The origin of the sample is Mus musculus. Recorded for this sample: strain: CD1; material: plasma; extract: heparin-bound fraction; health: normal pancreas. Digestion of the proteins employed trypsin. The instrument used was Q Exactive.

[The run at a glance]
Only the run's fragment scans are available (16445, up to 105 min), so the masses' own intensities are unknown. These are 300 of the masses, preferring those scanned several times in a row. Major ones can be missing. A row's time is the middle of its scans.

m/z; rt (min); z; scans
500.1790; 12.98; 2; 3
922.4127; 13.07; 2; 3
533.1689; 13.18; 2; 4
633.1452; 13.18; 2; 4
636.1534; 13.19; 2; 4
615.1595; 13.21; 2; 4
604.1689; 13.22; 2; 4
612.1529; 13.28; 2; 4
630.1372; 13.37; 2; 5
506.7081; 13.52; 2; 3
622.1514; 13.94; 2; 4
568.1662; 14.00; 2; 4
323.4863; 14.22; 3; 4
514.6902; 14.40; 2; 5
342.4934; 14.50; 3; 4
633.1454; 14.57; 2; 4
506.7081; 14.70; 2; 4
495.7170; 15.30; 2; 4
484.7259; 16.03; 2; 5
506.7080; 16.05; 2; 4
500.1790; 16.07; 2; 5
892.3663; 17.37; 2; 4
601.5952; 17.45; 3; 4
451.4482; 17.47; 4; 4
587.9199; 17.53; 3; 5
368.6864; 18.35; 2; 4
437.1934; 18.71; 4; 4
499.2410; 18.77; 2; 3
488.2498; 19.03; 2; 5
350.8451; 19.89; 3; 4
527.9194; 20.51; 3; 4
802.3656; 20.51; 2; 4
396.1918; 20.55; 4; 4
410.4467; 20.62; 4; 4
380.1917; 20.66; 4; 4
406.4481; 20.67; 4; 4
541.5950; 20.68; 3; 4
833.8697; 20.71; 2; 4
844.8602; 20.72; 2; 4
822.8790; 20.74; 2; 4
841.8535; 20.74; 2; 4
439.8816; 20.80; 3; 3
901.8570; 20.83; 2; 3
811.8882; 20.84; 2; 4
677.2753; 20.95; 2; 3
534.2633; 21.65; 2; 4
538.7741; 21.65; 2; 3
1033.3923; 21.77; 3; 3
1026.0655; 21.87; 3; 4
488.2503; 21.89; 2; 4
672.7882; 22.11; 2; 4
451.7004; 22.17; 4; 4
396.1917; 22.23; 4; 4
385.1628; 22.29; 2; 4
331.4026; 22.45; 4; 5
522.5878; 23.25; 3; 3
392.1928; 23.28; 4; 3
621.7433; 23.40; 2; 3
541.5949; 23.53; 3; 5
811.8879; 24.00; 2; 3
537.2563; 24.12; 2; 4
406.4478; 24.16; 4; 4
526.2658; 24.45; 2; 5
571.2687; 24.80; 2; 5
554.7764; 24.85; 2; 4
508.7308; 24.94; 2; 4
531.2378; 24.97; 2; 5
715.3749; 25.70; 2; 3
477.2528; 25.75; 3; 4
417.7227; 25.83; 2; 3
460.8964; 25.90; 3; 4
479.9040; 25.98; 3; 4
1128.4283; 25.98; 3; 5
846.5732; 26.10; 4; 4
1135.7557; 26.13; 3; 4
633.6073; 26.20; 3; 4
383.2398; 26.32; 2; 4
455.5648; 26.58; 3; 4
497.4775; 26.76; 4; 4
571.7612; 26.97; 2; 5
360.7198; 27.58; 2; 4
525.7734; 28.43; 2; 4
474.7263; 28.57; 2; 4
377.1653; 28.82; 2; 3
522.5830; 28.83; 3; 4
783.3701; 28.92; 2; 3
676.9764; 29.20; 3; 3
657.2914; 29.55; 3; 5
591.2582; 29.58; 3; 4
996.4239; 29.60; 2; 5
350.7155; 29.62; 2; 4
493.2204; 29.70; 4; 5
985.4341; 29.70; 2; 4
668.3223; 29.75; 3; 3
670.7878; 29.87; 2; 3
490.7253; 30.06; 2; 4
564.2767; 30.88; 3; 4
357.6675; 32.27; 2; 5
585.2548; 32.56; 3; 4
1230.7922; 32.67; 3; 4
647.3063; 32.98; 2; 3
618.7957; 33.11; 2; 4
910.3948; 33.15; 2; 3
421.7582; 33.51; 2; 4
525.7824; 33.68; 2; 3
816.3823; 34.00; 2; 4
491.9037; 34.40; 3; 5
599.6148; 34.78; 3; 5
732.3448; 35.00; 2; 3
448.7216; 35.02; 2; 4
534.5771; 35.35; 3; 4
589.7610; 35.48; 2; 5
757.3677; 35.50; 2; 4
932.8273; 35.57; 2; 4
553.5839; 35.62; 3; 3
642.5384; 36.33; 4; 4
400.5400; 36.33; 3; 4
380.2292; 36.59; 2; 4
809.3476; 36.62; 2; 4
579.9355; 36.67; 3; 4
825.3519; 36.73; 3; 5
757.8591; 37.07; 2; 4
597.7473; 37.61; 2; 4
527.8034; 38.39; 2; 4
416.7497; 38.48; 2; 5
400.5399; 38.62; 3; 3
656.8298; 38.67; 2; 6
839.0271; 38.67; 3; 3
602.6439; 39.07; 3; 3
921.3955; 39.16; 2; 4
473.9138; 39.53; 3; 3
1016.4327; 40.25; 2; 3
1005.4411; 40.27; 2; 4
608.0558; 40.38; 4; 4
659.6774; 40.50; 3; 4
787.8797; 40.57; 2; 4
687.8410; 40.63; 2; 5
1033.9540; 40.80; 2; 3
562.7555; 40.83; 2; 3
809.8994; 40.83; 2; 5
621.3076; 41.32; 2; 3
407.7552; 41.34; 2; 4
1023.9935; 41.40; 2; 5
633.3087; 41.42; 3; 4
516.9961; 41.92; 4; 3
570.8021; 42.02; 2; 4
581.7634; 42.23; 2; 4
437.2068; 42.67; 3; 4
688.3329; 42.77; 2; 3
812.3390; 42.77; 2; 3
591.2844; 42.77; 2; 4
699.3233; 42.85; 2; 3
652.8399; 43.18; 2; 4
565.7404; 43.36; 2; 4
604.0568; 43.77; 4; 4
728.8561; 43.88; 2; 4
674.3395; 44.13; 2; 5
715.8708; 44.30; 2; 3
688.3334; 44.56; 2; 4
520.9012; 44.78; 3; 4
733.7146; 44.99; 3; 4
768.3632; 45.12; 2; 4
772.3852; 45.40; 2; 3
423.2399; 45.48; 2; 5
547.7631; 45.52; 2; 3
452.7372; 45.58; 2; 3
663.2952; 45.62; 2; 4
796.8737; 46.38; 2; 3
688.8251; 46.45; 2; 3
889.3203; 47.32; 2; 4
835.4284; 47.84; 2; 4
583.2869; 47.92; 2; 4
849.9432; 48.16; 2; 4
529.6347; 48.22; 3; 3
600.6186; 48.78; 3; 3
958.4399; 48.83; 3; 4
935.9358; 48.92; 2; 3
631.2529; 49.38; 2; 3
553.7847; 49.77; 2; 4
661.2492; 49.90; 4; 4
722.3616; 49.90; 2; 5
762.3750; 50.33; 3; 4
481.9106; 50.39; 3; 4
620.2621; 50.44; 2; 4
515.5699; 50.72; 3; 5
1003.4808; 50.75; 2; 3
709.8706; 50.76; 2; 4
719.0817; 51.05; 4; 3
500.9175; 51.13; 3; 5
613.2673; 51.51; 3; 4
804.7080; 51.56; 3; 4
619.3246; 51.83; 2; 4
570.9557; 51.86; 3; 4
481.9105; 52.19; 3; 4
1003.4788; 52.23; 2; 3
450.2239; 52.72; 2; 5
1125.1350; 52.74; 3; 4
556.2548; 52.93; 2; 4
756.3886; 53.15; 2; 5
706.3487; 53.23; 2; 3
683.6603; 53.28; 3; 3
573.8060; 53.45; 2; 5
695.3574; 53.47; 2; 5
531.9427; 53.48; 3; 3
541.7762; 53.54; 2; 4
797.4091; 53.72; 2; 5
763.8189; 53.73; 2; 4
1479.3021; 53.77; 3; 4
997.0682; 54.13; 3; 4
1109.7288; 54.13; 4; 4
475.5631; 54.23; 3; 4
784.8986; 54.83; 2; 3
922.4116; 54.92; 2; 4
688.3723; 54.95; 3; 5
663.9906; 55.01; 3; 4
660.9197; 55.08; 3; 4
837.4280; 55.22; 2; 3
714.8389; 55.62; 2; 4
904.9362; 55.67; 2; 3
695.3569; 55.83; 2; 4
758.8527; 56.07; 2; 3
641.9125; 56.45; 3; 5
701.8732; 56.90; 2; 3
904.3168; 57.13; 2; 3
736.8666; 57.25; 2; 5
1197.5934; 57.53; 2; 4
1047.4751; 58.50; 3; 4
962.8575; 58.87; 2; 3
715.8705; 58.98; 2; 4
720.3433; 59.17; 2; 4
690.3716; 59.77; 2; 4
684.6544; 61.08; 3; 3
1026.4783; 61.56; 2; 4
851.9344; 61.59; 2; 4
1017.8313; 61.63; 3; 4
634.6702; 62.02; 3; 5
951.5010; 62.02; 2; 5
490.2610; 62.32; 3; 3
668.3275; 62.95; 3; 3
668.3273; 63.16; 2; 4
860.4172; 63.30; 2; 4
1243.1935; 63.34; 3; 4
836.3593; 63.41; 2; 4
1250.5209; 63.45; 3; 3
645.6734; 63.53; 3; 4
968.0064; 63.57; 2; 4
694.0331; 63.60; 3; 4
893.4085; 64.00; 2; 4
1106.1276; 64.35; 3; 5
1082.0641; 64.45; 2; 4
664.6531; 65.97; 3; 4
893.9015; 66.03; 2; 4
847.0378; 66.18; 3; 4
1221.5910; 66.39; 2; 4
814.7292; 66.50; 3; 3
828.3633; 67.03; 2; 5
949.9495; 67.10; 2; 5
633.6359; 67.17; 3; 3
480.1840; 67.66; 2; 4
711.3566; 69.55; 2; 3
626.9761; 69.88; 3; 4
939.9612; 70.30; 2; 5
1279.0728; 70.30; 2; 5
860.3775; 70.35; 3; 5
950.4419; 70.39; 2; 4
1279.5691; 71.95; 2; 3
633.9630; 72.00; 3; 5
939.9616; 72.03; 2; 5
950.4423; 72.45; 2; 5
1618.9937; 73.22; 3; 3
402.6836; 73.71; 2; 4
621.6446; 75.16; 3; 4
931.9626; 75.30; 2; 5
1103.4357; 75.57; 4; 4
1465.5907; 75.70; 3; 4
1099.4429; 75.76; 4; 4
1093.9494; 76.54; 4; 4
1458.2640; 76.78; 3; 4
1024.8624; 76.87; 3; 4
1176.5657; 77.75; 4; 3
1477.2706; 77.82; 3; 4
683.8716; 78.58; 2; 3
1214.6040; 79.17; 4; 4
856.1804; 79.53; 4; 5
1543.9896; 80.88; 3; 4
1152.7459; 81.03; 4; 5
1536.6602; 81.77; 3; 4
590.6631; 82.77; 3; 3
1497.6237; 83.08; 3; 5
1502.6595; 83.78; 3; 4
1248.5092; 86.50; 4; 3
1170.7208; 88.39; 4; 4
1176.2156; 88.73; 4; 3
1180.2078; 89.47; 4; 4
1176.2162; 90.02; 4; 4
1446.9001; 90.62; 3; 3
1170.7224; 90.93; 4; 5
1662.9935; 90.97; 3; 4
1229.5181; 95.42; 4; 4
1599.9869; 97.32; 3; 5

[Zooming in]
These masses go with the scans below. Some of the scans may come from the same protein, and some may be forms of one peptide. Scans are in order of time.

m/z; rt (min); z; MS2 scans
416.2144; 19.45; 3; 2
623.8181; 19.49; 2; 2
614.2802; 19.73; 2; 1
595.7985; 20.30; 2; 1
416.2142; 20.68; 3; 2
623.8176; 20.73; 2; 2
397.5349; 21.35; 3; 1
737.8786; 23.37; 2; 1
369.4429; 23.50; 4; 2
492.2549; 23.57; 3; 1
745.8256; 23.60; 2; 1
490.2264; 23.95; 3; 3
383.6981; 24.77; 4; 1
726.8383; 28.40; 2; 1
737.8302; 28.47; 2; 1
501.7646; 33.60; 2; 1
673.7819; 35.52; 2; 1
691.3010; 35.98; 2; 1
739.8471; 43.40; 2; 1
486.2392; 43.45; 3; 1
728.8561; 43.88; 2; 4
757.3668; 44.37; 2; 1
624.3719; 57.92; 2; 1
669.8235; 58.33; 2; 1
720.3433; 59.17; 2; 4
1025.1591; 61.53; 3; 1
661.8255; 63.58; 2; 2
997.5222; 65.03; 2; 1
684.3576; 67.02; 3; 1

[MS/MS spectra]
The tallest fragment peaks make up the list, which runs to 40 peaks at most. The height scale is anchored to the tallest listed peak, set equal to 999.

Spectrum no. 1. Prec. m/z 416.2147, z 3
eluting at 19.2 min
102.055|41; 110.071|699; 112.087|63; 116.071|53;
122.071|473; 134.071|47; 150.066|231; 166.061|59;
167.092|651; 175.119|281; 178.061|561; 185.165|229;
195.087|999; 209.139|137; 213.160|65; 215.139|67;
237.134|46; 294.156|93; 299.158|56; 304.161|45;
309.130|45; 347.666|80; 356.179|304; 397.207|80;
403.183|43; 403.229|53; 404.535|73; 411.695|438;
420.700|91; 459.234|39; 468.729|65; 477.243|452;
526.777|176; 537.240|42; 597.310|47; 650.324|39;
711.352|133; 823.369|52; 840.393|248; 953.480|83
What it could be:
#1 GHVLENH(cam)VER, probability 0.90
Fragment matches: y1 at 175.119 | y2 at 304.161 | y3 at 403.229 | y4 at 597.310 | y4^2+ at 299.158 | y5 at 711.352 | y5^2+ at 356.179 | y6 at 840.393 | y6^2+ at 420.700 | y7 at 953.480 | y7^2+ at 477.243 | y8^2+ at 526.777 | y9^3+ at 397.207 | b2 at 195.087 | b3 at 294.156 | b6 at 650.324 | y5-NH3^2+ at 347.666 | y6-NH3 at 823.369 | y6-H2O^2+ at 411.695 | y7-NH3^2+ at 468.729 | a2 at 167.092 | internal-VL-CO at 185.165 | internal-HV-CO at 209.139 | internal-VL at 213.160 | internal-HV at 237.134 | internal-NH(cam) at 309.130 | internal-ENH(cam)V at 537.240 | Imm-E at 102.055 | Imm-H at 110.071 | Imm-R-NH3 at 112.087

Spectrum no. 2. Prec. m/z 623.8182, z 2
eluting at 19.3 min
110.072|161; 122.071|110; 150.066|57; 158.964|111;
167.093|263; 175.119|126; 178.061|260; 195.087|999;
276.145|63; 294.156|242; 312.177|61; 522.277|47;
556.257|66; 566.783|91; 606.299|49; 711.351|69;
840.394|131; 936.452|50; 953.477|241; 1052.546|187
The same neutral mass as scan 1, in a different charge state and at about the same time. The peaks in common include that scan's b2, b3, y1, y5, y6 and y7.
What it could be:
#1 GHVLENH(cam)VER, probability 0.55
#2 GHVLENHVE(cam)R, probability 0.15
Fragment matches, assuming the first: y1 at 175.119 | y5 at 711.351 | y6 at 840.394 | y7 at 953.477 | y8 at 1052.546 | b2 at 195.087 | b3 at 294.156 | y7-NH3 at 936.452 | b3-H2O at 276.145 | a2 at 167.093 | Imm-H at 110.072

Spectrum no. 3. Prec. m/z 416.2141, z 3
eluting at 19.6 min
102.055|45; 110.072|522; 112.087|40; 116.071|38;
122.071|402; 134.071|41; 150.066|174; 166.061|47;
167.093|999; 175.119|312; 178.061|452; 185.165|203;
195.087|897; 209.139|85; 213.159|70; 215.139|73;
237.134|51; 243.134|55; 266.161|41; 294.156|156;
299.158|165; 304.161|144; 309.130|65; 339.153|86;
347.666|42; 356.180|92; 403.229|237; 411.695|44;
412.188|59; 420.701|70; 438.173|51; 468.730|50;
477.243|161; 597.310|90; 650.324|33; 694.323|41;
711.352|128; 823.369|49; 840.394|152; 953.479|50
The same precursor as scan 1 and at about the same time. The peaks in common include scan 1's y4, y4^2+, y5, y5^2+, y6, y6^2+, y7 and y7^2+.
What it could be:
#1 GHVLENH(cam)VER, probability 0.90
Fragment matches: y1 at 175.119 | y2 at 304.161 | y3 at 403.229 | y4 at 597.310 | y4^2+ at 299.158 | y5 at 711.352 | y5^2+ at 356.180 | y6 at 840.394 | y6^2+ at 420.701 | y7 at 953.479 | y7^2+ at 477.243 | b2 at 195.087 | b3 at 294.156 | b6 at 650.324 | y5-NH3 at 694.323 | y5-NH3^2+ at 347.666 | y6-NH3 at 823.369 | y6-H2O^2+ at 411.695 | y6-NH3^2+ at 412.188 | y7-NH3^2+ at 468.730 | a2 at 167.093 | a3 at 266.161 | internal-VL-CO at 185.165 | internal-HV-CO at 209.139 | internal-VL at 213.159 | internal-LE-CO at 215.139 | internal-HV at 237.134 | internal-LE at 243.134 | internal-NH(cam) at 309.130 | internal-ENH(cam) at 438.173 | Imm-E at 102.055 | Imm-H at 110.072 | Imm-R-NH3 at 112.087

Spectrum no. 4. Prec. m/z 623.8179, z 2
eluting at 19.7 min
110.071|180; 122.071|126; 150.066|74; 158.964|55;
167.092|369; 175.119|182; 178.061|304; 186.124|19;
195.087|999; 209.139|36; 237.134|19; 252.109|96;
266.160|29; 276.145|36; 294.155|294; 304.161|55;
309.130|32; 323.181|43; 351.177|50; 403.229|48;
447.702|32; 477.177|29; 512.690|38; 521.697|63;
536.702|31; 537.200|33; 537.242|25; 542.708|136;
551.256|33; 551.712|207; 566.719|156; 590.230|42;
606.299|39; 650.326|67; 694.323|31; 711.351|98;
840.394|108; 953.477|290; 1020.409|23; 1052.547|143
Same neutral mass as scan 3, at another charge and at about the same time. The peaks in common include that scan's b3, b6, y1, y2, y3, y5, y6 and y7.
What it could be:
#1 GHVLENH(cam)VER, probability 0.90
Fragment matches: y1 at 175.119 | y2 at 304.161 | y3 at 403.229 | y5 at 711.351 | y6 at 840.394 | y7 at 953.477 | y8 at 1052.547 | b2 at 195.087 | b3 at 294.155 | b6 at 650.326 | y5-NH3 at 694.323 | b3-H2O at 276.145 | a2 at 167.092 | a3 at 266.160 | internal-HV-CO at 209.139 | internal-HV at 237.134 | internal-NH(cam) at 309.130 | internal-ENH(cam)V at 537.242 | internal-LENH(cam) at 551.256 | Imm-H at 110.071

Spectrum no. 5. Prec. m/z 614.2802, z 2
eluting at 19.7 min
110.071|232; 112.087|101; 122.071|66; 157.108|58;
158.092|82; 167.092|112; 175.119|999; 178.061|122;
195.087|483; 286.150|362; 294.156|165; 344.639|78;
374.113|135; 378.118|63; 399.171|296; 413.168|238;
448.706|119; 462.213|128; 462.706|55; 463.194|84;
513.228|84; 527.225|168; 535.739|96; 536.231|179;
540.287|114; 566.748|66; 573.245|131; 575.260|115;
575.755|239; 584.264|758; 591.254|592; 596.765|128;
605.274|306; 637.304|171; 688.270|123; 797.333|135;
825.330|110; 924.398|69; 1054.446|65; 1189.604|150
Relative to scan 3, this peptide measures about 19.07 Da lighter. Shared peaks include scan 3's b2, b3 and y1.
What it could be:
#1 GHVLENHVER plus a calcium ion in place of two protons (+37.947 Da), site not determined, probability 0.90
Fragment matches: y1 at 175.119 | y4 at 540.287 | b2 at 195.087 | b3 at 294.156 | b6 at 688.270 | b6^2+ at 344.639 | b7 at 825.330 | b7^2+ at 413.168 | b8 at 924.398 | b8^2+ at 462.706 | b9^2+ at 527.225 | y1-H2O at 157.108 | y1-NH3 at 158.092 | y2-H2O at 286.150 | y5-NH3 at 637.304 | a2 at 167.092 | a7 at 797.333 | parent-H2O^2+ at 605.274 | Imm-H at 110.071 | Imm-R-NH3 at 112.087

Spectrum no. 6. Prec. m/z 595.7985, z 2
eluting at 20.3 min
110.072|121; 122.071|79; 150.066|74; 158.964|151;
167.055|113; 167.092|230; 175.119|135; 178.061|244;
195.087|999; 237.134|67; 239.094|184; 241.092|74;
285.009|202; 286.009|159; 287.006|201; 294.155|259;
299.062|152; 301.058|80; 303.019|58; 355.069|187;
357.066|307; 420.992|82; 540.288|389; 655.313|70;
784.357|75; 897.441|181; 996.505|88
Compared with scan 3, this peptide measures about 56.04 Da lighter. The peaks in common include that scan's b2, b3 and y1. Moved by the same mass: that scan's y5 to 655.313, y6 to 784.357, y7 to 897.441.
What it could be:
#1 GHVLEN(deam)HVER, probability 0.98
Fragment matches: y1 at 175.119 | y4 at 540.288 | y5 at 655.313 | y6 at 784.357 | y7 at 897.441 | y8 at 996.505 | b2 at 195.087 | b3 at 294.155 | a2 at 167.092 | internal-HV at 237.134 | Imm-H at 110.072

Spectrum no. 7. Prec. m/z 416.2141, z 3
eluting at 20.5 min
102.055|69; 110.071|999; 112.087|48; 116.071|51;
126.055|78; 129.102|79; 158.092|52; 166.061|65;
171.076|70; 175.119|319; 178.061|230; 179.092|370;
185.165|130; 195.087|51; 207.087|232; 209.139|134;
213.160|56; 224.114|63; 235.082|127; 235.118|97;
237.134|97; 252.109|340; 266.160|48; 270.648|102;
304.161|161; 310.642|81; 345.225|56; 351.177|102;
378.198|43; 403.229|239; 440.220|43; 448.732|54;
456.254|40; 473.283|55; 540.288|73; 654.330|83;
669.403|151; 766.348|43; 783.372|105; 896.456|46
The same precursor as scan 3. A modification may sit on another residue here, which would move the fragments between the two sites. The peaks in common include that scan's y1, y2 and y3.
What it could be:
#1 (cam)-GHVLENHVER, probability 0.50
#2 GH(cam)VLENHVER, probability 0.20
Fragment matches, assuming the first: y1 at 175.119 | y2 at 304.161 | y3 at 403.229 | y4 at 540.288 | y4^2+ at 270.648 | y5 at 654.330 | y6 at 783.372 | y7 at 896.456 | y7^2+ at 448.732 | y9^3+ at 378.198 | b2 at 252.109 | b3 at 351.177 | y1-NH3 at 158.092 | y6-NH3 at 766.348 | y7-NH3^2+ at 440.220 | a2 at 224.114 | internal-VL-CO at 185.165 | internal-HV-CO at 209.139 | internal-VL at 213.160 | internal-HV at 237.134 | Imm-E at 102.055 | Imm-H at 110.071 | Imm-R-NH3 at 112.087

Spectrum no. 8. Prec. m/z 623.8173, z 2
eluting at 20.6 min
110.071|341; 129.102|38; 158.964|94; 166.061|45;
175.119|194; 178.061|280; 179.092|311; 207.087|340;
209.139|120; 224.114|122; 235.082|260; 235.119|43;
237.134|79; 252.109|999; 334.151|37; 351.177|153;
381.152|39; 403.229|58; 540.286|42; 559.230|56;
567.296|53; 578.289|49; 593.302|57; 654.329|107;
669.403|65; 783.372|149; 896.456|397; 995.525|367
What it could be:
#1 (cam)-GHVLENHVER, probability 0.40
#2 GH(cam)VLENHVER, probability 0.35
Fragment matches, assuming the first: y1 at 175.119 | y3 at 403.229 | y4 at 540.286 | y5 at 654.329 | y6 at 783.372 | y7 at 896.456 | y8 at 995.525 | b2 at 252.109 | b3 at 351.177 | b5 at 593.302 | a2 at 224.114 | internal-HV-CO at 209.139 | internal-HV at 237.134 | internal-ENH at 381.152 | Imm-H at 110.071

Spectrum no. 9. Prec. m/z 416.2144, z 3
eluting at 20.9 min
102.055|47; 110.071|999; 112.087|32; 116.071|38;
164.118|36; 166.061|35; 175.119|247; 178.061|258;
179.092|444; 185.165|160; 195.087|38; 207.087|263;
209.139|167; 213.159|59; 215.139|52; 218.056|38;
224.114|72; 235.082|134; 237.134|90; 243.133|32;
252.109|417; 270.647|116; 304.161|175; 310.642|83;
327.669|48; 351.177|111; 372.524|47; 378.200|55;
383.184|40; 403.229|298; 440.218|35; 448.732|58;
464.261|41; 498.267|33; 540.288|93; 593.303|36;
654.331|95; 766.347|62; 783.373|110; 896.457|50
What it could be:
#1 GH(cam)VLENHVER, probability 0.35
#2 (cam)-GHVLENHVER, probability 0.35
Fragment matches, assuming the first: y1 at 175.119 | y2 at 304.161 | y3 at 403.229 | y4 at 540.288 | y4^2+ at 270.647 | y5 at 654.331 | y5^2+ at 327.669 | y6 at 783.373 | y7 at 896.457 | y7^2+ at 448.732 | y8^2+ at 498.267 | b2 at 252.109 | b3 at 351.177 | b4 at 464.261 | b5 at 593.303 | y6-NH3 at 766.347 | y6-H2O^2+ at 383.184 | y7-NH3^2+ at 440.218 | a2 at 224.114 | internal-VL-CO at 185.165 | internal-HV-CO at 209.139 | internal-VL at 213.159 | internal-LE-CO at 215.139 | internal-HV at 237.134 | internal-LE at 243.133 | Imm-E at 102.055 | Imm-H at 110.071 | Imm-R-NH3 at 112.087

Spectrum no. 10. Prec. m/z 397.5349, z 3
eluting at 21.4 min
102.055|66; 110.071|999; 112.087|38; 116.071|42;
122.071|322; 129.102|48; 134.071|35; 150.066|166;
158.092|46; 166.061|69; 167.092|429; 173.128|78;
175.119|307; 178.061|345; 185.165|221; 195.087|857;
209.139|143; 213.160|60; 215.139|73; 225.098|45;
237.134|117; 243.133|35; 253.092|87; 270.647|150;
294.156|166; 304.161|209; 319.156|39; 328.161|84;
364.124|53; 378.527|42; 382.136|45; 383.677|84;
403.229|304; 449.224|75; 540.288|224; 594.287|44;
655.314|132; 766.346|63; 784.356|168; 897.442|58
Same neutral mass as scan 6, in a different charge state. Shared peaks include scan 6's b2, b3, y1, y4, y5, y6 and y7.
What it could be:
#1 GHVLEN(deam)HVER, probability 0.99
Fragment matches: y1 at 175.119 | y2 at 304.161 | y3 at 403.229 | y4 at 540.288 | y4^2+ at 270.647 | y5 at 655.314 | y5^2+ at 328.161 | y6 at 784.356 | y7 at 897.442 | y7^2+ at 449.224 | y9^3+ at 378.527 | b2 at 195.087 | b3 at 294.156 | y1-NH3 at 158.092 | y5-H2O^2+ at 319.156 | y6-H2O at 766.346 | y6-H2O^2+ at 383.677 | a2 at 167.092 | internal-VL-CO at 185.165 | internal-HV-CO at 209.139 | internal-VL at 213.160 | internal-LE-CO at 215.139 | internal-N(deam)H-CO at 225.098 | internal-HV at 237.134 | internal-LE at 243.133 | internal-N(deam)H at 253.092 | internal-EN(deam)H-H2O at 364.124 | internal-EN(deam)H at 382.136 | Imm-E at 102.055 | Imm-H at 110.071 | Imm-R-NH3 at 112.087

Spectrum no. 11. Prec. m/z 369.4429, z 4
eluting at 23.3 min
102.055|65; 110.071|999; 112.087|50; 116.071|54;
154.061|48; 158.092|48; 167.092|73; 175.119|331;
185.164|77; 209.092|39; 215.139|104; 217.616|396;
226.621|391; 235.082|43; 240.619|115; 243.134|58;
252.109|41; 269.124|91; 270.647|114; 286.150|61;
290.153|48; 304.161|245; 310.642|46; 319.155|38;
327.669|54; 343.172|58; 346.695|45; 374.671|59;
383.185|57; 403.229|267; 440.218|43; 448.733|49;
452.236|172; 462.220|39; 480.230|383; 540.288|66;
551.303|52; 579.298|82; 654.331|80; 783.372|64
Against scan 1, this peptide measures about 228.12 Da heavier. Recurring here: that scan's y1, y2 and y3.
What it could be:
#1 ERGHVLENHVER, probability 0.99
Fragment matches: y1 at 175.119 | y2 at 304.161 | y3 at 403.229 | y4 at 540.288 | y4^2+ at 270.647 | y5 at 654.331 | y5^2+ at 327.669 | y6 at 783.372 | y7^2+ at 448.733 | b2 at 286.150 | b3 at 343.172 | b4 at 480.230 | b4^2+ at 240.619 | b5 at 579.298 | b5^2+ at 290.153 | b6^2+ at 346.695 | y1-NH3 at 158.092 | y5-NH3^2+ at 319.155 | y6-H2O^2+ at 383.185 | y7-NH3^2+ at 440.218 | b2-NH3 at 269.124 | b4-H2O at 462.220 | a1 at 102.055 | a4 at 452.236 | a5 at 551.303 | internal-LE-CO at 215.139 | internal-LE at 243.134 | internal-NH at 252.109 | Imm-H at 110.071 | Imm-R-NH3 at 112.087

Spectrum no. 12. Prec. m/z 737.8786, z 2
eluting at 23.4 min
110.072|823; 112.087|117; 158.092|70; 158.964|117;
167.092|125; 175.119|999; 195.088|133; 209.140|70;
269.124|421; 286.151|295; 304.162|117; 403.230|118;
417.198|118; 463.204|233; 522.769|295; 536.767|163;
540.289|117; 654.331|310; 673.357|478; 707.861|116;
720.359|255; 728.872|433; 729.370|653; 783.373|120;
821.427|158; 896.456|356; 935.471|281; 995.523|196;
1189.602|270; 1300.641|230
Same neutral mass as scan 11, at another charge and at about the same time. The peaks in common include that scan's b2, y1, y2, y3, y4, y5 and y6.
What it could be:
#1 ERGHVLENHVER, probability 0.99
Fragment matches: y1 at 175.119 | y2 at 304.162 | y3 at 403.230 | y4 at 540.289 | y5 at 654.331 | y6 at 783.373 | y7 at 896.456 | y8 at 995.523 | y10 at 1189.602 | y11^2+ at 673.357 | b2 at 286.151 | b7 at 821.427 | b8 at 935.471 | b9^2+ at 536.767 | b11 at 1300.641 | y1-NH3 at 158.092 | b2-NH3 at 269.124 | b4-NH3 at 463.204 | parent-H2O^2+ at 728.872 | parent-NH3^2+ at 729.370 | internal-GH-CO at 167.092 | internal-GH at 195.088 | Imm-H at 110.072 | Imm-R-NH3 at 112.087

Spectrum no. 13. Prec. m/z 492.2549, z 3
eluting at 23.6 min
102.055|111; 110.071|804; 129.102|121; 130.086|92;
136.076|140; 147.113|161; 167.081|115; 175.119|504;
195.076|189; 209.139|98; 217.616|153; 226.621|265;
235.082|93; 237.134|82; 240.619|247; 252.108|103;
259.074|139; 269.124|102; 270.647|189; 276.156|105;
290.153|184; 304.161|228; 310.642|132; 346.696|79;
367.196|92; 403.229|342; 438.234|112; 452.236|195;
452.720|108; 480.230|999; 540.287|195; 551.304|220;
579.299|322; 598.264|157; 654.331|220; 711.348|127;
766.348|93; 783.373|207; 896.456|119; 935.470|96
The same neutral mass as scan 12, in a different charge state and at about the same time. Recurring here: scan 12's b8, y1, y2, y3, y4, y5, y6 and y7.
What it could be:
#1 ERGHVLENHVER, probability 0.99
Fragment matches: y1 at 175.119 | y2 at 304.161 | y3 at 403.229 | y4 at 540.287 | y4^2+ at 270.647 | y5 at 654.331 | y6 at 783.373 | y7 at 896.456 | b4 at 480.230 | b4^2+ at 240.619 | b5 at 579.299 | b5^2+ at 290.153 | b6^2+ at 346.696 | b8 at 935.470 | y6-NH3 at 766.348 | b2-NH3 at 269.124 | a1 at 102.055 | a4 at 452.236 | a5 at 551.304 | internal-HV-CO at 209.139 | internal-HV at 237.134 | internal-NH at 252.108 | Imm-H at 110.071

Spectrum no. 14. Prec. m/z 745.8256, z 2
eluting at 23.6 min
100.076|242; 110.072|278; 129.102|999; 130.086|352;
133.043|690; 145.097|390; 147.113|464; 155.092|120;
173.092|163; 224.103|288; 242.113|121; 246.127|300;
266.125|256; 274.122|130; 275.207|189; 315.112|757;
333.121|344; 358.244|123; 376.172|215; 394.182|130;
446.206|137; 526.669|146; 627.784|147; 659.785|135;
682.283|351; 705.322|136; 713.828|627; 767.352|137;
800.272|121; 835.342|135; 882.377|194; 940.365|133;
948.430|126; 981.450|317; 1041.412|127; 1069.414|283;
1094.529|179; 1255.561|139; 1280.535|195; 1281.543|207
What it could be:
#1 ATC(cam)LVDEEEM(ox)KK plus a sodium ion in place of a proton (+21.982 Da), site not determined, probability 0.90
Fragment matches: y1 at 147.113 | y2 at 275.207 | y10^2+ at 659.785 | b2 at 173.092 | b3 at 333.121 | b4 at 446.206 | b6 at 682.283 | b8 at 940.365 | b9 at 1069.414 | y1-H2O at 129.102 | y1-NH3 at 130.086 | y3-CH4SO at 358.244 | y7-CH4SO at 882.377 | y8-CH4SO at 981.450 | y9-CH4SO at 1094.529 | y10-CH4SO^2+ at 627.784 | b3-H2O at 315.112 | b11-CH4SO at 1280.535 | a2 at 145.097 | a9 at 1041.412 | parent-CH4SO^2+ at 713.828 | Imm-C(cam) at 133.043 | b11-CH4SO M+1 at 1281.543

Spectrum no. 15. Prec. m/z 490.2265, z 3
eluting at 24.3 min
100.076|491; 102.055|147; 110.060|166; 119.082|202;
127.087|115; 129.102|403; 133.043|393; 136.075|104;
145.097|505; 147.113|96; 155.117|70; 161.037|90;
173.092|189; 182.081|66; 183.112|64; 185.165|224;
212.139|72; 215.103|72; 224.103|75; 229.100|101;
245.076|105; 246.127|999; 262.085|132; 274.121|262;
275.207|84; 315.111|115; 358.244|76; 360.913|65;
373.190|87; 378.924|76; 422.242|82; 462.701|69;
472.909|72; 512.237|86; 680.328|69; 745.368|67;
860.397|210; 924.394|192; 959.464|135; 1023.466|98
Relative to scan 14, the neutral mass is about 21.98 Da lighter. The peaks in common include that scan's b2, y1 and y2.
What it could be:
#1 ATC(cam)LVDEEEM(ox)KK, probability 0.99
Fragment matches: y1 at 147.113 | y2 at 275.207 | y3 at 422.242 | y5 at 680.328 | y7 at 924.394 | y7^2+ at 462.701 | y8 at 1023.466 | y8^2+ at 512.237 | b2 at 173.092 | y1-H2O at 129.102 | y3-CH4SO at 358.244 | y6-CH4SO at 745.368 | y7-CH4SO at 860.397 | y8-CH4SO at 959.464 | b3-H2O at 315.111 | a2 at 145.097 | internal-C(cam)LV at 373.190 | Imm-E at 102.055 | Imm-C(cam) at 133.043

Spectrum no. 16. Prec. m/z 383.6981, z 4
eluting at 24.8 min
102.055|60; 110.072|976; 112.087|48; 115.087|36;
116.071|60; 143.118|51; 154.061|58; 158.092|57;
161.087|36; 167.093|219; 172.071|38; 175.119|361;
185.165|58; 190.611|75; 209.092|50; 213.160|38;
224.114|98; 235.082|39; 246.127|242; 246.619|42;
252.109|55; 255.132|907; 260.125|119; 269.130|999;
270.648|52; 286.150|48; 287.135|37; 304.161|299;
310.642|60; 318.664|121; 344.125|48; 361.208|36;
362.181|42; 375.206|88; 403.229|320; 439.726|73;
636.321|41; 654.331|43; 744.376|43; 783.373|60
What it could be:
#1 ERGH(cam)VLENHVER, probability 0.40
#2 (cam)-ERGHVLENHVER, probability 0.20
#3 E(cam)RGHVLENHVER, probability 0.10
Fragment matches, assuming the first: y1 at 175.119 | y2 at 304.161 | y3 at 403.229 | y4^2+ at 270.648 | y5 at 654.331 | y6 at 783.373 | b2 at 286.150 | b4^2+ at 269.130 | b5 at 636.321 | b5^2+ at 318.664 | b6^2+ at 375.206 | b7^2+ at 439.726 | y1-NH3 at 158.092 | y2-NH3 at 287.135 | b4-H2O^2+ at 260.125 | a1 at 102.055 | internal-VL-CO at 185.165 | internal-VL at 213.160 | internal-GH(cam)-CO at 224.114 | internal-GH(cam) at 252.109 | Imm-H at 110.072 | Imm-R-NH3 at 112.087

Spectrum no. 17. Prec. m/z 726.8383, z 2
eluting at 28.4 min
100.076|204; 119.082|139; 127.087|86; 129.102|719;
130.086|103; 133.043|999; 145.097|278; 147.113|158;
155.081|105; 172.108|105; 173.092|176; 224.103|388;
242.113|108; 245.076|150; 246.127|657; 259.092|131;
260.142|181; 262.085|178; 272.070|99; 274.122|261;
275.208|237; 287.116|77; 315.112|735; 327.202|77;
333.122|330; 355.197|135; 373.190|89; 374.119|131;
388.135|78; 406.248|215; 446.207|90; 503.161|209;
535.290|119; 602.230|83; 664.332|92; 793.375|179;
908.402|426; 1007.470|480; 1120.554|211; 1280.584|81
Against scan 15, this peptide measures about 16.00 Da lighter. The peaks in common include that scan's b2, y1 and y2. Shifted by that mass: that scan's y3 to 406.248, y5 to 664.332, y7 to 908.402, y8 to 1007.470.
What it could be:
#1 ATC(cam)LVDEEEMKK, probability 0.99
Fragment matches: y1 at 147.113 | y2 at 275.208 | y3 at 406.248 | y4 at 535.290 | y5 at 664.332 | y6 at 793.375 | y7 at 908.402 | y8 at 1007.470 | y9 at 1120.554 | y10 at 1280.584 | b2 at 173.092 | b3 at 333.122 | b4 at 446.207 | y1-H2O at 129.102 | y1-NH3 at 130.086 | b2-H2O at 155.081 | b3-H2O at 315.112 | a2 at 145.097 | internal-DE at 245.076 | internal-C(cam)L-CO at 246.127 | internal-EE at 259.092 | internal-MK at 260.142 | internal-TC(cam) at 262.085 | internal-C(cam)L at 274.122 | internal-C(cam)LV at 373.190 | internal-DEE at 374.119 | internal-EEE at 388.135 | internal-DEEE at 503.161 | Imm-C(cam) at 133.043

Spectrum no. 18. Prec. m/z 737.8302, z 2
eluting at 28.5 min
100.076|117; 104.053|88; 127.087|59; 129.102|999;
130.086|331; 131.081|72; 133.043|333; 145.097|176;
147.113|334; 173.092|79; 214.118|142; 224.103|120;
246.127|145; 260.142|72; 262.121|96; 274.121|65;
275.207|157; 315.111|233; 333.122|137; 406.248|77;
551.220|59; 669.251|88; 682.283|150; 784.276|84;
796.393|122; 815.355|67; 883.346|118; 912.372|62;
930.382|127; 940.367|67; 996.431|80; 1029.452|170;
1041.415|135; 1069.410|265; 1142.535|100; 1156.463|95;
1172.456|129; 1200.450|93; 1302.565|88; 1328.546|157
Relative to scan 14, this peptide measures about 15.99 Da lighter. The peaks in common include that scan's b2, b3, b6, b8, b9, y1 and y2.
What it could be:
#1 ATC(cam)LVDEEEMKK with a sodium ion in place of a proton (+21.982 Da); the site is not settled, probability 0.90
Fragment matches: y1 at 147.113 | y2 at 275.207 | y3 at 406.248 | y7 at 930.382 | y8 at 1029.452 | y9 at 1142.535 | y10 at 1302.565 | b2 at 173.092 | b3 at 333.122 | b6 at 682.283 | b8 at 940.367 | b9 at 1069.410 | b10 at 1200.450 | b11 at 1328.546 | y1-H2O at 129.102 | y1-NH3 at 130.086 | y7-H2O at 912.372 | b3-H2O at 315.111 | a2 at 145.097 | a9 at 1041.415 | a10 at 1172.456 | internal-C(cam)L-CO at 246.127 | internal-MK at 260.142 | internal-C(cam)L at 274.121 | Imm-M at 104.053 | Imm-C(cam) at 133.043

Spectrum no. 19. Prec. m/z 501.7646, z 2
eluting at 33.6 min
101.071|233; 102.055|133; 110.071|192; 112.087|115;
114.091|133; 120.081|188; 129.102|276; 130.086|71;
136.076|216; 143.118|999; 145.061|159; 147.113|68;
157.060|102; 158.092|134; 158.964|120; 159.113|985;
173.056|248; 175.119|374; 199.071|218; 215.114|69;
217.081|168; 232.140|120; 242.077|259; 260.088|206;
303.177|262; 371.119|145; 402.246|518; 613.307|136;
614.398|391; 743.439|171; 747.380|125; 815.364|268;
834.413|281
What it could be:
#1 DGSEIVVAGR, probability 0.99
Fragment matches: y1 at 175.119 | y2 at 232.140 | y3 at 303.177 | y4 at 402.246 | y6 at 614.398 | y7 at 743.439 | b2 at 173.056 | b3 at 260.088 | y1-NH3 at 158.092 | y2-NH3 at 215.114 | b3-H2O at 242.077 | b4-H2O at 371.119 | a2 at 145.061 | Imm-E at 102.055 | Imm-R-NH3 at 112.087

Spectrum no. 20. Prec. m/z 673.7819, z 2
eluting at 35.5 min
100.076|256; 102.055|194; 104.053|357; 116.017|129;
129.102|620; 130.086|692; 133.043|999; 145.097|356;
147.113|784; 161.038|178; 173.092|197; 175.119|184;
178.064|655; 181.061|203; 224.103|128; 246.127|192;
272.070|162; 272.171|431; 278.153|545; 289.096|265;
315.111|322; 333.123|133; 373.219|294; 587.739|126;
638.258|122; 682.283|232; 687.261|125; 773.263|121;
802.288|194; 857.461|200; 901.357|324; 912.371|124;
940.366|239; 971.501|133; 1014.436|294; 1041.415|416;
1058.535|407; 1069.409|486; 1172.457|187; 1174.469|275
Compared with scan 18, the neutral mass is about 128.10 Da lighter. Recurring here: that scan's b2, b3, b6, b8, b9 and y1. Moved by the same mass: that scan's y3 to 278.153 (y2 here), y7 to 802.288 (y6 here), y8 to 901.357 (y7 here), y9 to 1014.436 (y8 here), y10 to 1174.469 (y9 here).
What it could be:
#1 ATC(cam)LVDEEEMK with a sodium ion in place of a proton (+21.982 Da); the site is not settled, probability 0.90
Fragment matches: y1 at 147.113 | y2 at 278.153 | y6 at 802.288 | y7 at 901.357 | y8 at 1014.436 | y9 at 1174.469 | y9^2+ at 587.739 | y10^2+ at 638.258 | b2 at 173.092 | b3 at 333.123 | b6 at 682.283 | b8 at 940.366 | b9 at 1069.409 | y1-H2O at 129.102 | y1-NH3 at 130.086 | b3-H2O at 315.111 | a2 at 145.097 | a8 at 912.371 | a9 at 1041.415 | Imm-E at 102.055 | Imm-M at 104.053 | Imm-C(cam) at 133.043

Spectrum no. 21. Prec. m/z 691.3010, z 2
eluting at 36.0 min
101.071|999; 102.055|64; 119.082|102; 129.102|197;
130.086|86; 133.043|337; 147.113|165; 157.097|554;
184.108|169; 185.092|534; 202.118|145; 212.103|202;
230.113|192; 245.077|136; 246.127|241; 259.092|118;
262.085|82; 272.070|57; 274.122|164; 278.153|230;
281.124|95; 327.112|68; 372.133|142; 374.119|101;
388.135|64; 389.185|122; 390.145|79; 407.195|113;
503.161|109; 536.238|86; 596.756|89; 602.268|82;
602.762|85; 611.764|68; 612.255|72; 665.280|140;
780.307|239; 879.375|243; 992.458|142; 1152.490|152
What it could be:
#1 (cam)-ATC(cam)LVDEEEMK, probability 0.70
Fragment matches: y1 at 147.113 | y2 at 278.153 | y3 at 407.195 | y4 at 536.238 | y5 at 665.280 | y6 at 780.307 | y7 at 879.375 | y8 at 992.458 | y9 at 1152.490 | b2 at 230.113 | b3 at 390.145 | y1-H2O at 129.102 | y1-NH3 at 130.086 | y3-H2O at 389.185 | b2-H2O at 212.103 | b3-H2O at 372.133 | a1 at 101.071 | a2 at 202.118 | internal-DE at 245.077 | internal-C(cam)L-CO at 246.127 | internal-EE at 259.092 | internal-TC(cam) at 262.085 | internal-C(cam)L at 274.122 | internal-DEE at 374.119 | internal-EEE at 388.135 | internal-DEEE at 503.161 | Imm-E at 102.055 | Imm-C(cam) at 133.043

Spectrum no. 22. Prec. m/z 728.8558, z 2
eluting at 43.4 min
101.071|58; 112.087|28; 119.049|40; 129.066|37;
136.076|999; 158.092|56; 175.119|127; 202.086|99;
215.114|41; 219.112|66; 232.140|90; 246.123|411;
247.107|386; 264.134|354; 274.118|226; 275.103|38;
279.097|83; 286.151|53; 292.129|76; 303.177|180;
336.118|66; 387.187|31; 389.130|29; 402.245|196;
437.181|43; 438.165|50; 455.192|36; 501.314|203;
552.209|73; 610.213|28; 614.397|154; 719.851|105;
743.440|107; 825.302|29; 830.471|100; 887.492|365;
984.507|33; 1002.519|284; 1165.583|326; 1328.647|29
Compared with scan 19, the neutral mass is about 454.18 Da heavier. The peaks in common include scan 19's y1, y2, y3, y4, y6 and y7.
What it could be:
#1 QYYDGSEIVVAGR, probability 0.99
Fragment matches: y1 at 175.119 | y2 at 232.140 | y3 at 303.177 | y4 at 402.245 | y5 at 501.314 | y6 at 614.397 | y7 at 743.440 | y8 at 830.471 | y9 at 887.492 | y10 at 1002.519 | y11 at 1165.583 | y12 at 1328.647 | b2 at 292.129 | b3 at 455.192 | y1-NH3 at 158.092 | y2-NH3 at 215.114 | y3-NH3 at 286.151 | y10-H2O at 984.507 | b2-H2O at 274.118 | b2-NH3 at 275.103 | b3-H2O at 437.181 | b3-NH3 at 438.165 | b4-H2O at 552.209 | b5-NH3 at 610.213 | b7-H2O at 825.302 | a1 at 101.071 | a2 at 264.134 | parent-H2O^2+ at 719.851 | internal-AG at 129.066 | internal-YD at 279.097 | internal-YDG at 336.118 | internal-GSEI at 387.187 | internal-DGSE at 389.130 | Imm-R-NH3 at 112.087 | Imm-Y at 136.076

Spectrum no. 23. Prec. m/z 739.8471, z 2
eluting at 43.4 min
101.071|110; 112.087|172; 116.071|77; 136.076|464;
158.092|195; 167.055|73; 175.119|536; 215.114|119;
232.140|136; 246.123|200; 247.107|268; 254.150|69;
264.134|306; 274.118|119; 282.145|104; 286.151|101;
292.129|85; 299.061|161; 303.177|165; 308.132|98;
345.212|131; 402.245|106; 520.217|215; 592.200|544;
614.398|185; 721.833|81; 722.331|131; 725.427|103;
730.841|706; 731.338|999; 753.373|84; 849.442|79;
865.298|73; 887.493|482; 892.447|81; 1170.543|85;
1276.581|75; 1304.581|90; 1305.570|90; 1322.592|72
Relative to scan 22, the neutral mass is about 21.98 Da heavier. Recurring here: scan 22's b2, y1, y2, y3, y4, y6 and y9.
What it could be:
#1 QYYDGSEIVVAGR plus a sodium ion in place of a proton (+21.982 Da), site not determined, probability 0.90
Fragment matches: y1 at 175.119 | y2 at 232.140 | y3 at 303.177 | y4 at 402.245 | y6 at 614.398 | y9 at 887.493 | b2 at 292.129 | b4 at 592.200 | b7 at 865.298 | b12 at 1304.581 | y1-NH3 at 158.092 | y2-NH3 at 215.114 | y3-NH3 at 286.151 | y7-H2O at 725.427 | y11-NH3 at 1170.543 | b2-H2O at 274.118 | a1 at 101.071 | a2 at 264.134 | a12 at 1276.581 | parent-H2O^2+ at 730.841 | parent-NH3^2+ at 731.338 | Imm-R-NH3 at 112.087 | Imm-Y at 136.076

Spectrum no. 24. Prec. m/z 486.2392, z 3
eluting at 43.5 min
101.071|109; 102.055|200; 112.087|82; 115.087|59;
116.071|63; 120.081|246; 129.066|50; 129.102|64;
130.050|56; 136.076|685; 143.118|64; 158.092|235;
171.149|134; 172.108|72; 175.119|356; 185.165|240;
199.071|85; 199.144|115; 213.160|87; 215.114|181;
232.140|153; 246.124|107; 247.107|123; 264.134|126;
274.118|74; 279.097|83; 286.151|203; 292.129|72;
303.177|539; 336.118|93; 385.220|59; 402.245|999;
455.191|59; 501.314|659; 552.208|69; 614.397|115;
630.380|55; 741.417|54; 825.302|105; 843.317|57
Same neutral mass as scan 22, in a different charge state and at about the same time. Shared peaks include that scan's b2, b3, y1, y2, y3, y4, y5 and y6.
What it could be:
#1 QYYDGSEIVVAGR, probability 0.99
Fragment matches: y1 at 175.119 | y2 at 232.140 | y3 at 303.177 | y4 at 402.245 | y5 at 501.314 | y6 at 614.397 | b2 at 292.129 | b3 at 455.191 | b7 at 843.317 | y1-NH3 at 158.092 | y2-NH3 at 215.114 | y3-NH3 at 286.151 | y4-NH3 at 385.220 | b2-H2O at 274.118 | b4-H2O at 552.208 | b7-H2O at 825.302 | a1 at 101.071 | a2 at 264.134 | internal-AG at 129.066 | internal-VV-CO at 171.149 | internal-IV-CO at 185.165 | internal-VV at 199.144 | internal-IV at 213.160 | internal-YD at 279.097 | internal-YDG at 336.118 | Imm-E at 102.055 | Imm-R-NH3 at 112.087 | Imm-Y at 136.076

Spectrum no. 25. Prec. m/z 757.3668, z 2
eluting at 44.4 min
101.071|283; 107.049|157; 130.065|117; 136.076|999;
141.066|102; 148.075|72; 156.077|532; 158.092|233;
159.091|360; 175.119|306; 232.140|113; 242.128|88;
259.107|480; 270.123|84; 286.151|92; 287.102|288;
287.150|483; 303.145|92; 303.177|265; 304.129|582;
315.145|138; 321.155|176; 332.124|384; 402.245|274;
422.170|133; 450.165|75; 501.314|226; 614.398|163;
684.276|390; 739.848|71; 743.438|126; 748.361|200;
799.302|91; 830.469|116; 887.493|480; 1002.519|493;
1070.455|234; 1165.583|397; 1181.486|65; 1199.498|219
Relative to scan 22, this peptide measures about 57.02 Da heavier. The peaks in common include scan 22's y4, y5, y6, y7, y8, y9, y10 and y11.
What it could be:
#1 (cam)-QYYDGSEIVVAGR, probability 0.55
Fragment matches: y1 at 175.119 | y2 at 232.140 | y3 at 303.177 | y4 at 402.245 | y5 at 501.314 | y6 at 614.398 | y7 at 743.438 | y8 at 830.469 | y9 at 887.493 | y10 at 1002.519 | y11 at 1165.583 | y3-NH3 at 286.151 | b2-NH3 at 332.124 | a1 at 158.092 | a2 at 321.155 | parent-H2O^2+ at 748.361 | Imm-Q at 101.071 | Imm-Y at 136.076

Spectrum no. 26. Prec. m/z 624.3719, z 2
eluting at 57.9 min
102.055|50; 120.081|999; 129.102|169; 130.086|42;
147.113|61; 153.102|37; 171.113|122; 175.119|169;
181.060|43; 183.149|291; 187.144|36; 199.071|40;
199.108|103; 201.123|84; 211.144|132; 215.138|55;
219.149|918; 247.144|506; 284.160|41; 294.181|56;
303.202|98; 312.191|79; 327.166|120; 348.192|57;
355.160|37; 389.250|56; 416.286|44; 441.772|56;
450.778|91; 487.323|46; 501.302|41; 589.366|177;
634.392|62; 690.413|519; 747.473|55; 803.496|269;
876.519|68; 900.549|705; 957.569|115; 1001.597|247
What it could be:
#1 FVTPLTSLTIR, probability 0.99
Fragment matches: y1 at 175.119 | y3 at 389.250 | y5 at 589.366 | y6 at 690.413 | y7 at 803.496 | y8 at 900.549 | y8^2+ at 450.778 | y9 at 1001.597 | y9^2+ at 501.302 | b2 at 247.144 | b3 at 348.192 | y8-H2O^2+ at 441.772 | a2 at 219.149 | internal-TP-CO at 171.113 | internal-PL-CO at 183.149 | internal-LT-CO at 187.144 | internal-TP at 199.108 | internal-VT at 201.123 | internal-PL at 211.144 | internal-LT at 215.138 | internal-TPL-H2O at 294.181 | internal-TPL at 312.191 | Imm-F at 120.081

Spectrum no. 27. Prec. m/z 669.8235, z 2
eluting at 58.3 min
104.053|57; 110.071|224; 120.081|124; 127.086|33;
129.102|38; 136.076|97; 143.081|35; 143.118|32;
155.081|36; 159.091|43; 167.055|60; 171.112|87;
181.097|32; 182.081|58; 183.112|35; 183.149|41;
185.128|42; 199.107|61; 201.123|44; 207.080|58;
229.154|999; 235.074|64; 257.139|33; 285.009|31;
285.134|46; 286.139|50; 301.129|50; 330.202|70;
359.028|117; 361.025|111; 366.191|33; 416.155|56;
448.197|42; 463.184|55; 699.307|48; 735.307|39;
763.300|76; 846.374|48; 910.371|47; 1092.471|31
What it could be:
#1 M(ox)SLDYHFVTPL, probability 0.99
Fragment matches: y2 at 229.154 | y3 at 330.202 | b2 at 235.074 | b4 at 463.184 | b6 at 763.300 | b7 at 910.371 | b6-CH4SO at 699.307 | b7-CH4SO at 846.374 | b9-H2O at 1092.471 | a2 at 207.080 | a6 at 735.307 | internal-TP-CO at 171.112 | internal-TP-H2O at 181.097 | internal-SL-H2O at 183.112 | internal-TP at 199.107 | internal-SL at 201.123 | internal-HF-CO at 257.139 | internal-HF at 285.134 | internal-YH at 301.129 | internal-DYH at 416.155 | internal-YHF at 448.197 | Imm-M at 104.053 | Imm-H at 110.071 | Imm-F at 120.081 | Imm-Y at 136.076

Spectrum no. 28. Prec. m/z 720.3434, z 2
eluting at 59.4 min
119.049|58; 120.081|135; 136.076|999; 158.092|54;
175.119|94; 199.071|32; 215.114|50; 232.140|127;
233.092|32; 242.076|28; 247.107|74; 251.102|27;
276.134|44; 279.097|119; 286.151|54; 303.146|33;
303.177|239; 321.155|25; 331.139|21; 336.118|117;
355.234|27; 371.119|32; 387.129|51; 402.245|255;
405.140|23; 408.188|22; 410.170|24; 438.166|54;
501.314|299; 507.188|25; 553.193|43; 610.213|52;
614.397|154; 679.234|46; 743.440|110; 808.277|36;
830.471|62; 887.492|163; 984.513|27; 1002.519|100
Against scan 24, this peptide measures about 17.02 Da lighter. Recurring here: that scan's y1, y2, y3, y4, y5 and y6. Moved by the same mass: that scan's b3 to 438.166.
What it could be:
#1 (pyro)-QYYDGSEIVVAGR, probability 0.99
Fragment matches: y1 at 175.119 | y2 at 232.140 | y3 at 303.177 | y4 at 402.245 | y5 at 501.314 | y6 at 614.397 | y7 at 743.440 | y8 at 830.471 | y9 at 887.492 | y10 at 1002.519 | b3 at 438.166 | b4 at 553.193 | b5 at 610.213 | y1-NH3 at 158.092 | y2-NH3 at 215.114 | y3-NH3 at 286.151 | y10-H2O at 984.513 | b6-H2O at 679.234 | b7-H2O at 808.277 | a2 at 247.107 | a3 at 410.170 | internal-YD-CO at 251.102 | internal-YD at 279.097 | internal-YDG at 336.118 | Imm-Y at 136.076

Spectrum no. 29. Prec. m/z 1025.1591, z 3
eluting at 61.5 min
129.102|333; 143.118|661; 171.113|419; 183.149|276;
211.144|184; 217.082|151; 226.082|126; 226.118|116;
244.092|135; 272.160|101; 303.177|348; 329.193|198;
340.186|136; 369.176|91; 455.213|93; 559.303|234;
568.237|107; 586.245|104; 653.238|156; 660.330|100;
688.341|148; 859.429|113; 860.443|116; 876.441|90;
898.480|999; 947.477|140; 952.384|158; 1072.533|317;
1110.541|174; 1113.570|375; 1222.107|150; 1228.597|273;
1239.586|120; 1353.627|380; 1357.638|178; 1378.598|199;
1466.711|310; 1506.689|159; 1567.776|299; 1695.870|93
What it could be:
#1 GLTDEDGLEPTIDKPLEDSQPLEMVGPR plus a sodium ion in place of a proton (+21.982 Da), site not determined, probability 0.40
Fragment matches: y3 at 329.193 | y5 at 559.303 | y6 at 688.341 | y8 at 898.480 | y10 at 1113.570 | y11 at 1228.597 | y12 at 1357.638 | y14 at 1567.776 | y15 at 1695.870 | y19^2+ at 1072.533 | y22^2+ at 1222.107 | b2 at 171.113 | b3 at 272.160 | b13 at 1378.598 | b14 at 1506.689 | b4-H2O at 369.176 | a2 at 143.118 | internal-PL-CO at 183.149 | internal-PL at 211.144 | internal-TD at 217.082 | internal-QP at 226.118 | internal-LEP at 340.186 | internal-PLED at 455.213

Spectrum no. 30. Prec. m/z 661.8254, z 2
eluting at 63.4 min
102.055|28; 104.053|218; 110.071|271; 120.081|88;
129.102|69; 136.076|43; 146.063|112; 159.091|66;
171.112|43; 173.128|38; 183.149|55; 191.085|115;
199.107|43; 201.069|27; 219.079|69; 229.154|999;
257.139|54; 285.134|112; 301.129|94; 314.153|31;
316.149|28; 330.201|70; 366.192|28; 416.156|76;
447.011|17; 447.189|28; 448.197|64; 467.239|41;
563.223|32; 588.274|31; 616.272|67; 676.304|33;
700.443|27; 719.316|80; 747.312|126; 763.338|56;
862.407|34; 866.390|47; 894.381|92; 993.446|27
Compared with scan 27, this peptide measures about 16.00 Da lighter. The peaks in common include that scan's y2 and y3. Shifted by that mass: that scan's b2 to 219.079, b4 to 447.189, b6 to 747.312, b7 to 894.381.
What it could be:
#1 MSLDYHFVTPL, probability 0.99
Fragment matches: y2 at 229.154 | y3 at 330.201 | b2 at 219.079 | b4 at 447.189 | b6 at 747.312 | b7 at 894.381 | b8 at 993.446 | b2-H2O at 201.069 | b3-H2O at 314.153 | a2 at 191.085 | a6 at 719.316 | a7 at 866.390 | internal-TP-CO at 171.112 | internal-TP at 199.107 | internal-HF-CO at 257.139 | internal-HF at 285.134 | internal-YH at 301.129 | internal-SLD at 316.149 | internal-DYH at 416.156 | internal-YHF at 448.197 | internal-DYHF at 563.223 | Imm-M at 104.053 | Imm-H at 110.071 | Imm-F at 120.081 | Imm-Y at 136.076

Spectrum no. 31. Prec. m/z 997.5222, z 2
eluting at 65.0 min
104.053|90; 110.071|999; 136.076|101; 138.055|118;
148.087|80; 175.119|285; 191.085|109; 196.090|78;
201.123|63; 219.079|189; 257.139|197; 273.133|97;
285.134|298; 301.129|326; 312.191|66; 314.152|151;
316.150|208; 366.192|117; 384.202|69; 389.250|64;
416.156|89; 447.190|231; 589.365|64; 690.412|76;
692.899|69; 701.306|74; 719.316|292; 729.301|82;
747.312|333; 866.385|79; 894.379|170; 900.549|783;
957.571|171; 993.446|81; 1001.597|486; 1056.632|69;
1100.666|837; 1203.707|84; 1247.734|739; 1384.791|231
Relative to scan 30, the neutral mass is about 671.39 Da heavier. Shared peaks include scan 30's b2, b4, b6, b7 and b8. Shifted by that mass: that scan's y2 to 900.549 (y8 here), y3 to 1001.597 (y9 here).
What it could be:
#1 MSLDYHFVTPLTSLTIR, probability 0.99
Fragment matches: y1 at 175.119 | y3 at 389.250 | y5 at 589.365 | y6 at 690.412 | y8 at 900.549 | y9 at 1001.597 | y10 at 1100.666 | y11 at 1247.734 | y12 at 1384.791 | y12^2+ at 692.899 | b2 at 219.079 | b4 at 447.190 | b6 at 747.312 | b7 at 894.379 | b8 at 993.446 | b3-H2O at 314.152 | b6-H2O at 729.301 | a2 at 191.085 | a6 at 719.316 | a7 at 866.385 | internal-SL at 201.123 | internal-HF-CO at 257.139 | internal-YH-CO at 273.133 | internal-HF at 285.134 | internal-YH at 301.129 | internal-TPL at 312.191 | internal-SLD at 316.150 | internal-HFV at 384.202 | internal-DYH at 416.156 | Imm-M at 104.053 | Imm-H at 110.071 | Imm-Y at 136.076

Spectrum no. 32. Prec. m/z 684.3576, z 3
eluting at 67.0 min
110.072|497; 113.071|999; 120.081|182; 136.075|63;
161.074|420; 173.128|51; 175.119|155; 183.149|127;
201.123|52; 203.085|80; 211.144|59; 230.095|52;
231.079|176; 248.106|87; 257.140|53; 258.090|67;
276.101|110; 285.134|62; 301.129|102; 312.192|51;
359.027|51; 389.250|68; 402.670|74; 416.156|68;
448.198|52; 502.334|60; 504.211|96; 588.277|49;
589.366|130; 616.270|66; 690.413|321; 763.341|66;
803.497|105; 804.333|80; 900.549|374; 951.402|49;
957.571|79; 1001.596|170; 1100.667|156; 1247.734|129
Compared with scan 31, the neutral mass is about 57.02 Da heavier. The peaks in common include that scan's y1, y3, y5, y6, y8, y9, y10 and y11. Shifted by that mass: that scan's b2 to 276.101, b4 to 504.211, b6 to 804.333, b7 to 951.402.
What it could be:
#1 (cam)-MSLDYHFVTPLTSLTIR, probability 0.70
Fragment matches: y1 at 175.119 | y3 at 389.250 | y4 at 502.334 | y5 at 589.366 | y6 at 690.413 | y7 at 803.497 | y8 at 900.549 | y9 at 1001.596 | y10 at 1100.667 | y11 at 1247.734 | b2 at 276.101 | b4 at 504.211 | b6 at 804.333 | b6^2+ at 402.670 | b7 at 951.402 | b2-H2O at 258.090 | a1 at 161.074 | a2 at 248.106 | internal-SL-CO at 173.128 | internal-PL-CO at 183.149 | internal-SL at 201.123 | internal-PL at 211.144 | internal-HF-CO at 257.140 | internal-HF at 285.134 | internal-YH at 301.129 | internal-TPL at 312.192 | internal-DYH at 416.156 | internal-YHF at 448.198 | Imm-H at 110.072 | Imm-F at 120.081 | Imm-Y at 136.075

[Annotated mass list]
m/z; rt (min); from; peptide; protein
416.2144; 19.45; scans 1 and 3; GHVLENH(cam)VER; Itih1
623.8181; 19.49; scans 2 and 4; GHVLENH(cam)VER; Itih1
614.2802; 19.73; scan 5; GHVLENHVER + a calcium ion in place of two protons (+37.947 Da) (site open); Itih1
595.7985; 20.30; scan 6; GHVLEN(deam)HVER; Itih1
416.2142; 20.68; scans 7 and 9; (cam)-GHVLENHVER (uncertain); Itih1, if the peptide is right
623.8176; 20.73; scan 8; (cam)-GHVLENHVER (only a guess); Itih1, if the peptide is right
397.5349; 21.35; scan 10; GHVLEN(deam)HVER; Itih1
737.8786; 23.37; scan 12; ERGHVLENHVER; Itih1
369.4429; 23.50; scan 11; ERGHVLENHVER; Itih1
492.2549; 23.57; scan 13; ERGHVLENHVER; Itih1
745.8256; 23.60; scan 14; ATC(cam)LVDEEEM(ox)KK and a sodium ion in place of a proton (+21.982 Da), position not fixed by the fragments; Itih1
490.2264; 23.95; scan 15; ATC(cam)LVDEEEM(ox)KK; Itih1
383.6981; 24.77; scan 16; ERGH(cam)VLENHVER (only a guess); Itih1, if the peptide is right
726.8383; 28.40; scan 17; ATC(cam)LVDEEEMKK; Itih1
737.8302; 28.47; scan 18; ATC(cam)LVDEEEMKK plus a sodium ion in place of a proton (+21.982 Da), site not determined; Itih1
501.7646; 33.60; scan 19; DGSEIVVAGR; Itih1 (or a close relative)
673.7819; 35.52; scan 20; ATC(cam)LVDEEEMK, carrying a sodium ion in place of a proton (+21.982 Da) at an undetermined site; Itih1
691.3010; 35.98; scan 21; (cam)-ATC(cam)LVDEEEMK (uncertain); Itih1, if the peptide is right
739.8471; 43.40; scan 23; QYYDGSEIVVAGR and a sodium ion in place of a proton (+21.982 Da), position not fixed by the fragments; Itih1
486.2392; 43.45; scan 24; QYYDGSEIVVAGR; Itih1
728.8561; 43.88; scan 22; QYYDGSEIVVAGR; Itih1
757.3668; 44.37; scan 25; (cam)-QYYDGSEIVVAGR (uncertain); Itih1, if the peptide is right
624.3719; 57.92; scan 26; FVTPLTSLTIR; Itih1
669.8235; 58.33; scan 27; M(ox)SLDYHFVTPL; Itih1
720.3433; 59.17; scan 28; (pyro)-QYYDGSEIVVAGR; Itih1
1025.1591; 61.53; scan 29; GLTDEDGLEPTIDKPLEDSQPLEMVGPR plus a sodium ion in place of a proton (+21.982 Da), site not determined (only a guess); Itih1, if the peptide is right
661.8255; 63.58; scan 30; MSLDYHFVTPL; Itih1
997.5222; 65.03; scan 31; MSLDYHFVTPLTSLTIR; Itih1
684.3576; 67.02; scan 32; (cam)-MSLDYHFVTPLTSLTIR (uncertain); Itih1, if the peptide is right

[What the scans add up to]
- Scans 1, 3, 4, 5, 6, 10, 11, 12, 13, 14, 15, 17, 18, 19, 20, 22, 23, 24, 26, 27, 28, 30 and 31: 9 peptides of Inter-alpha-trypsin inhibitor heavy chain H1 (Itih1, Q61702). These scans cover residues 499-511, 535-546, 550-561 and 593-609 of its 907 residues. 1 of the peptides could also come from a close relative. Scans 2, 7, 8, 9, 16, 21, 25, 29 and 32 may belong here too.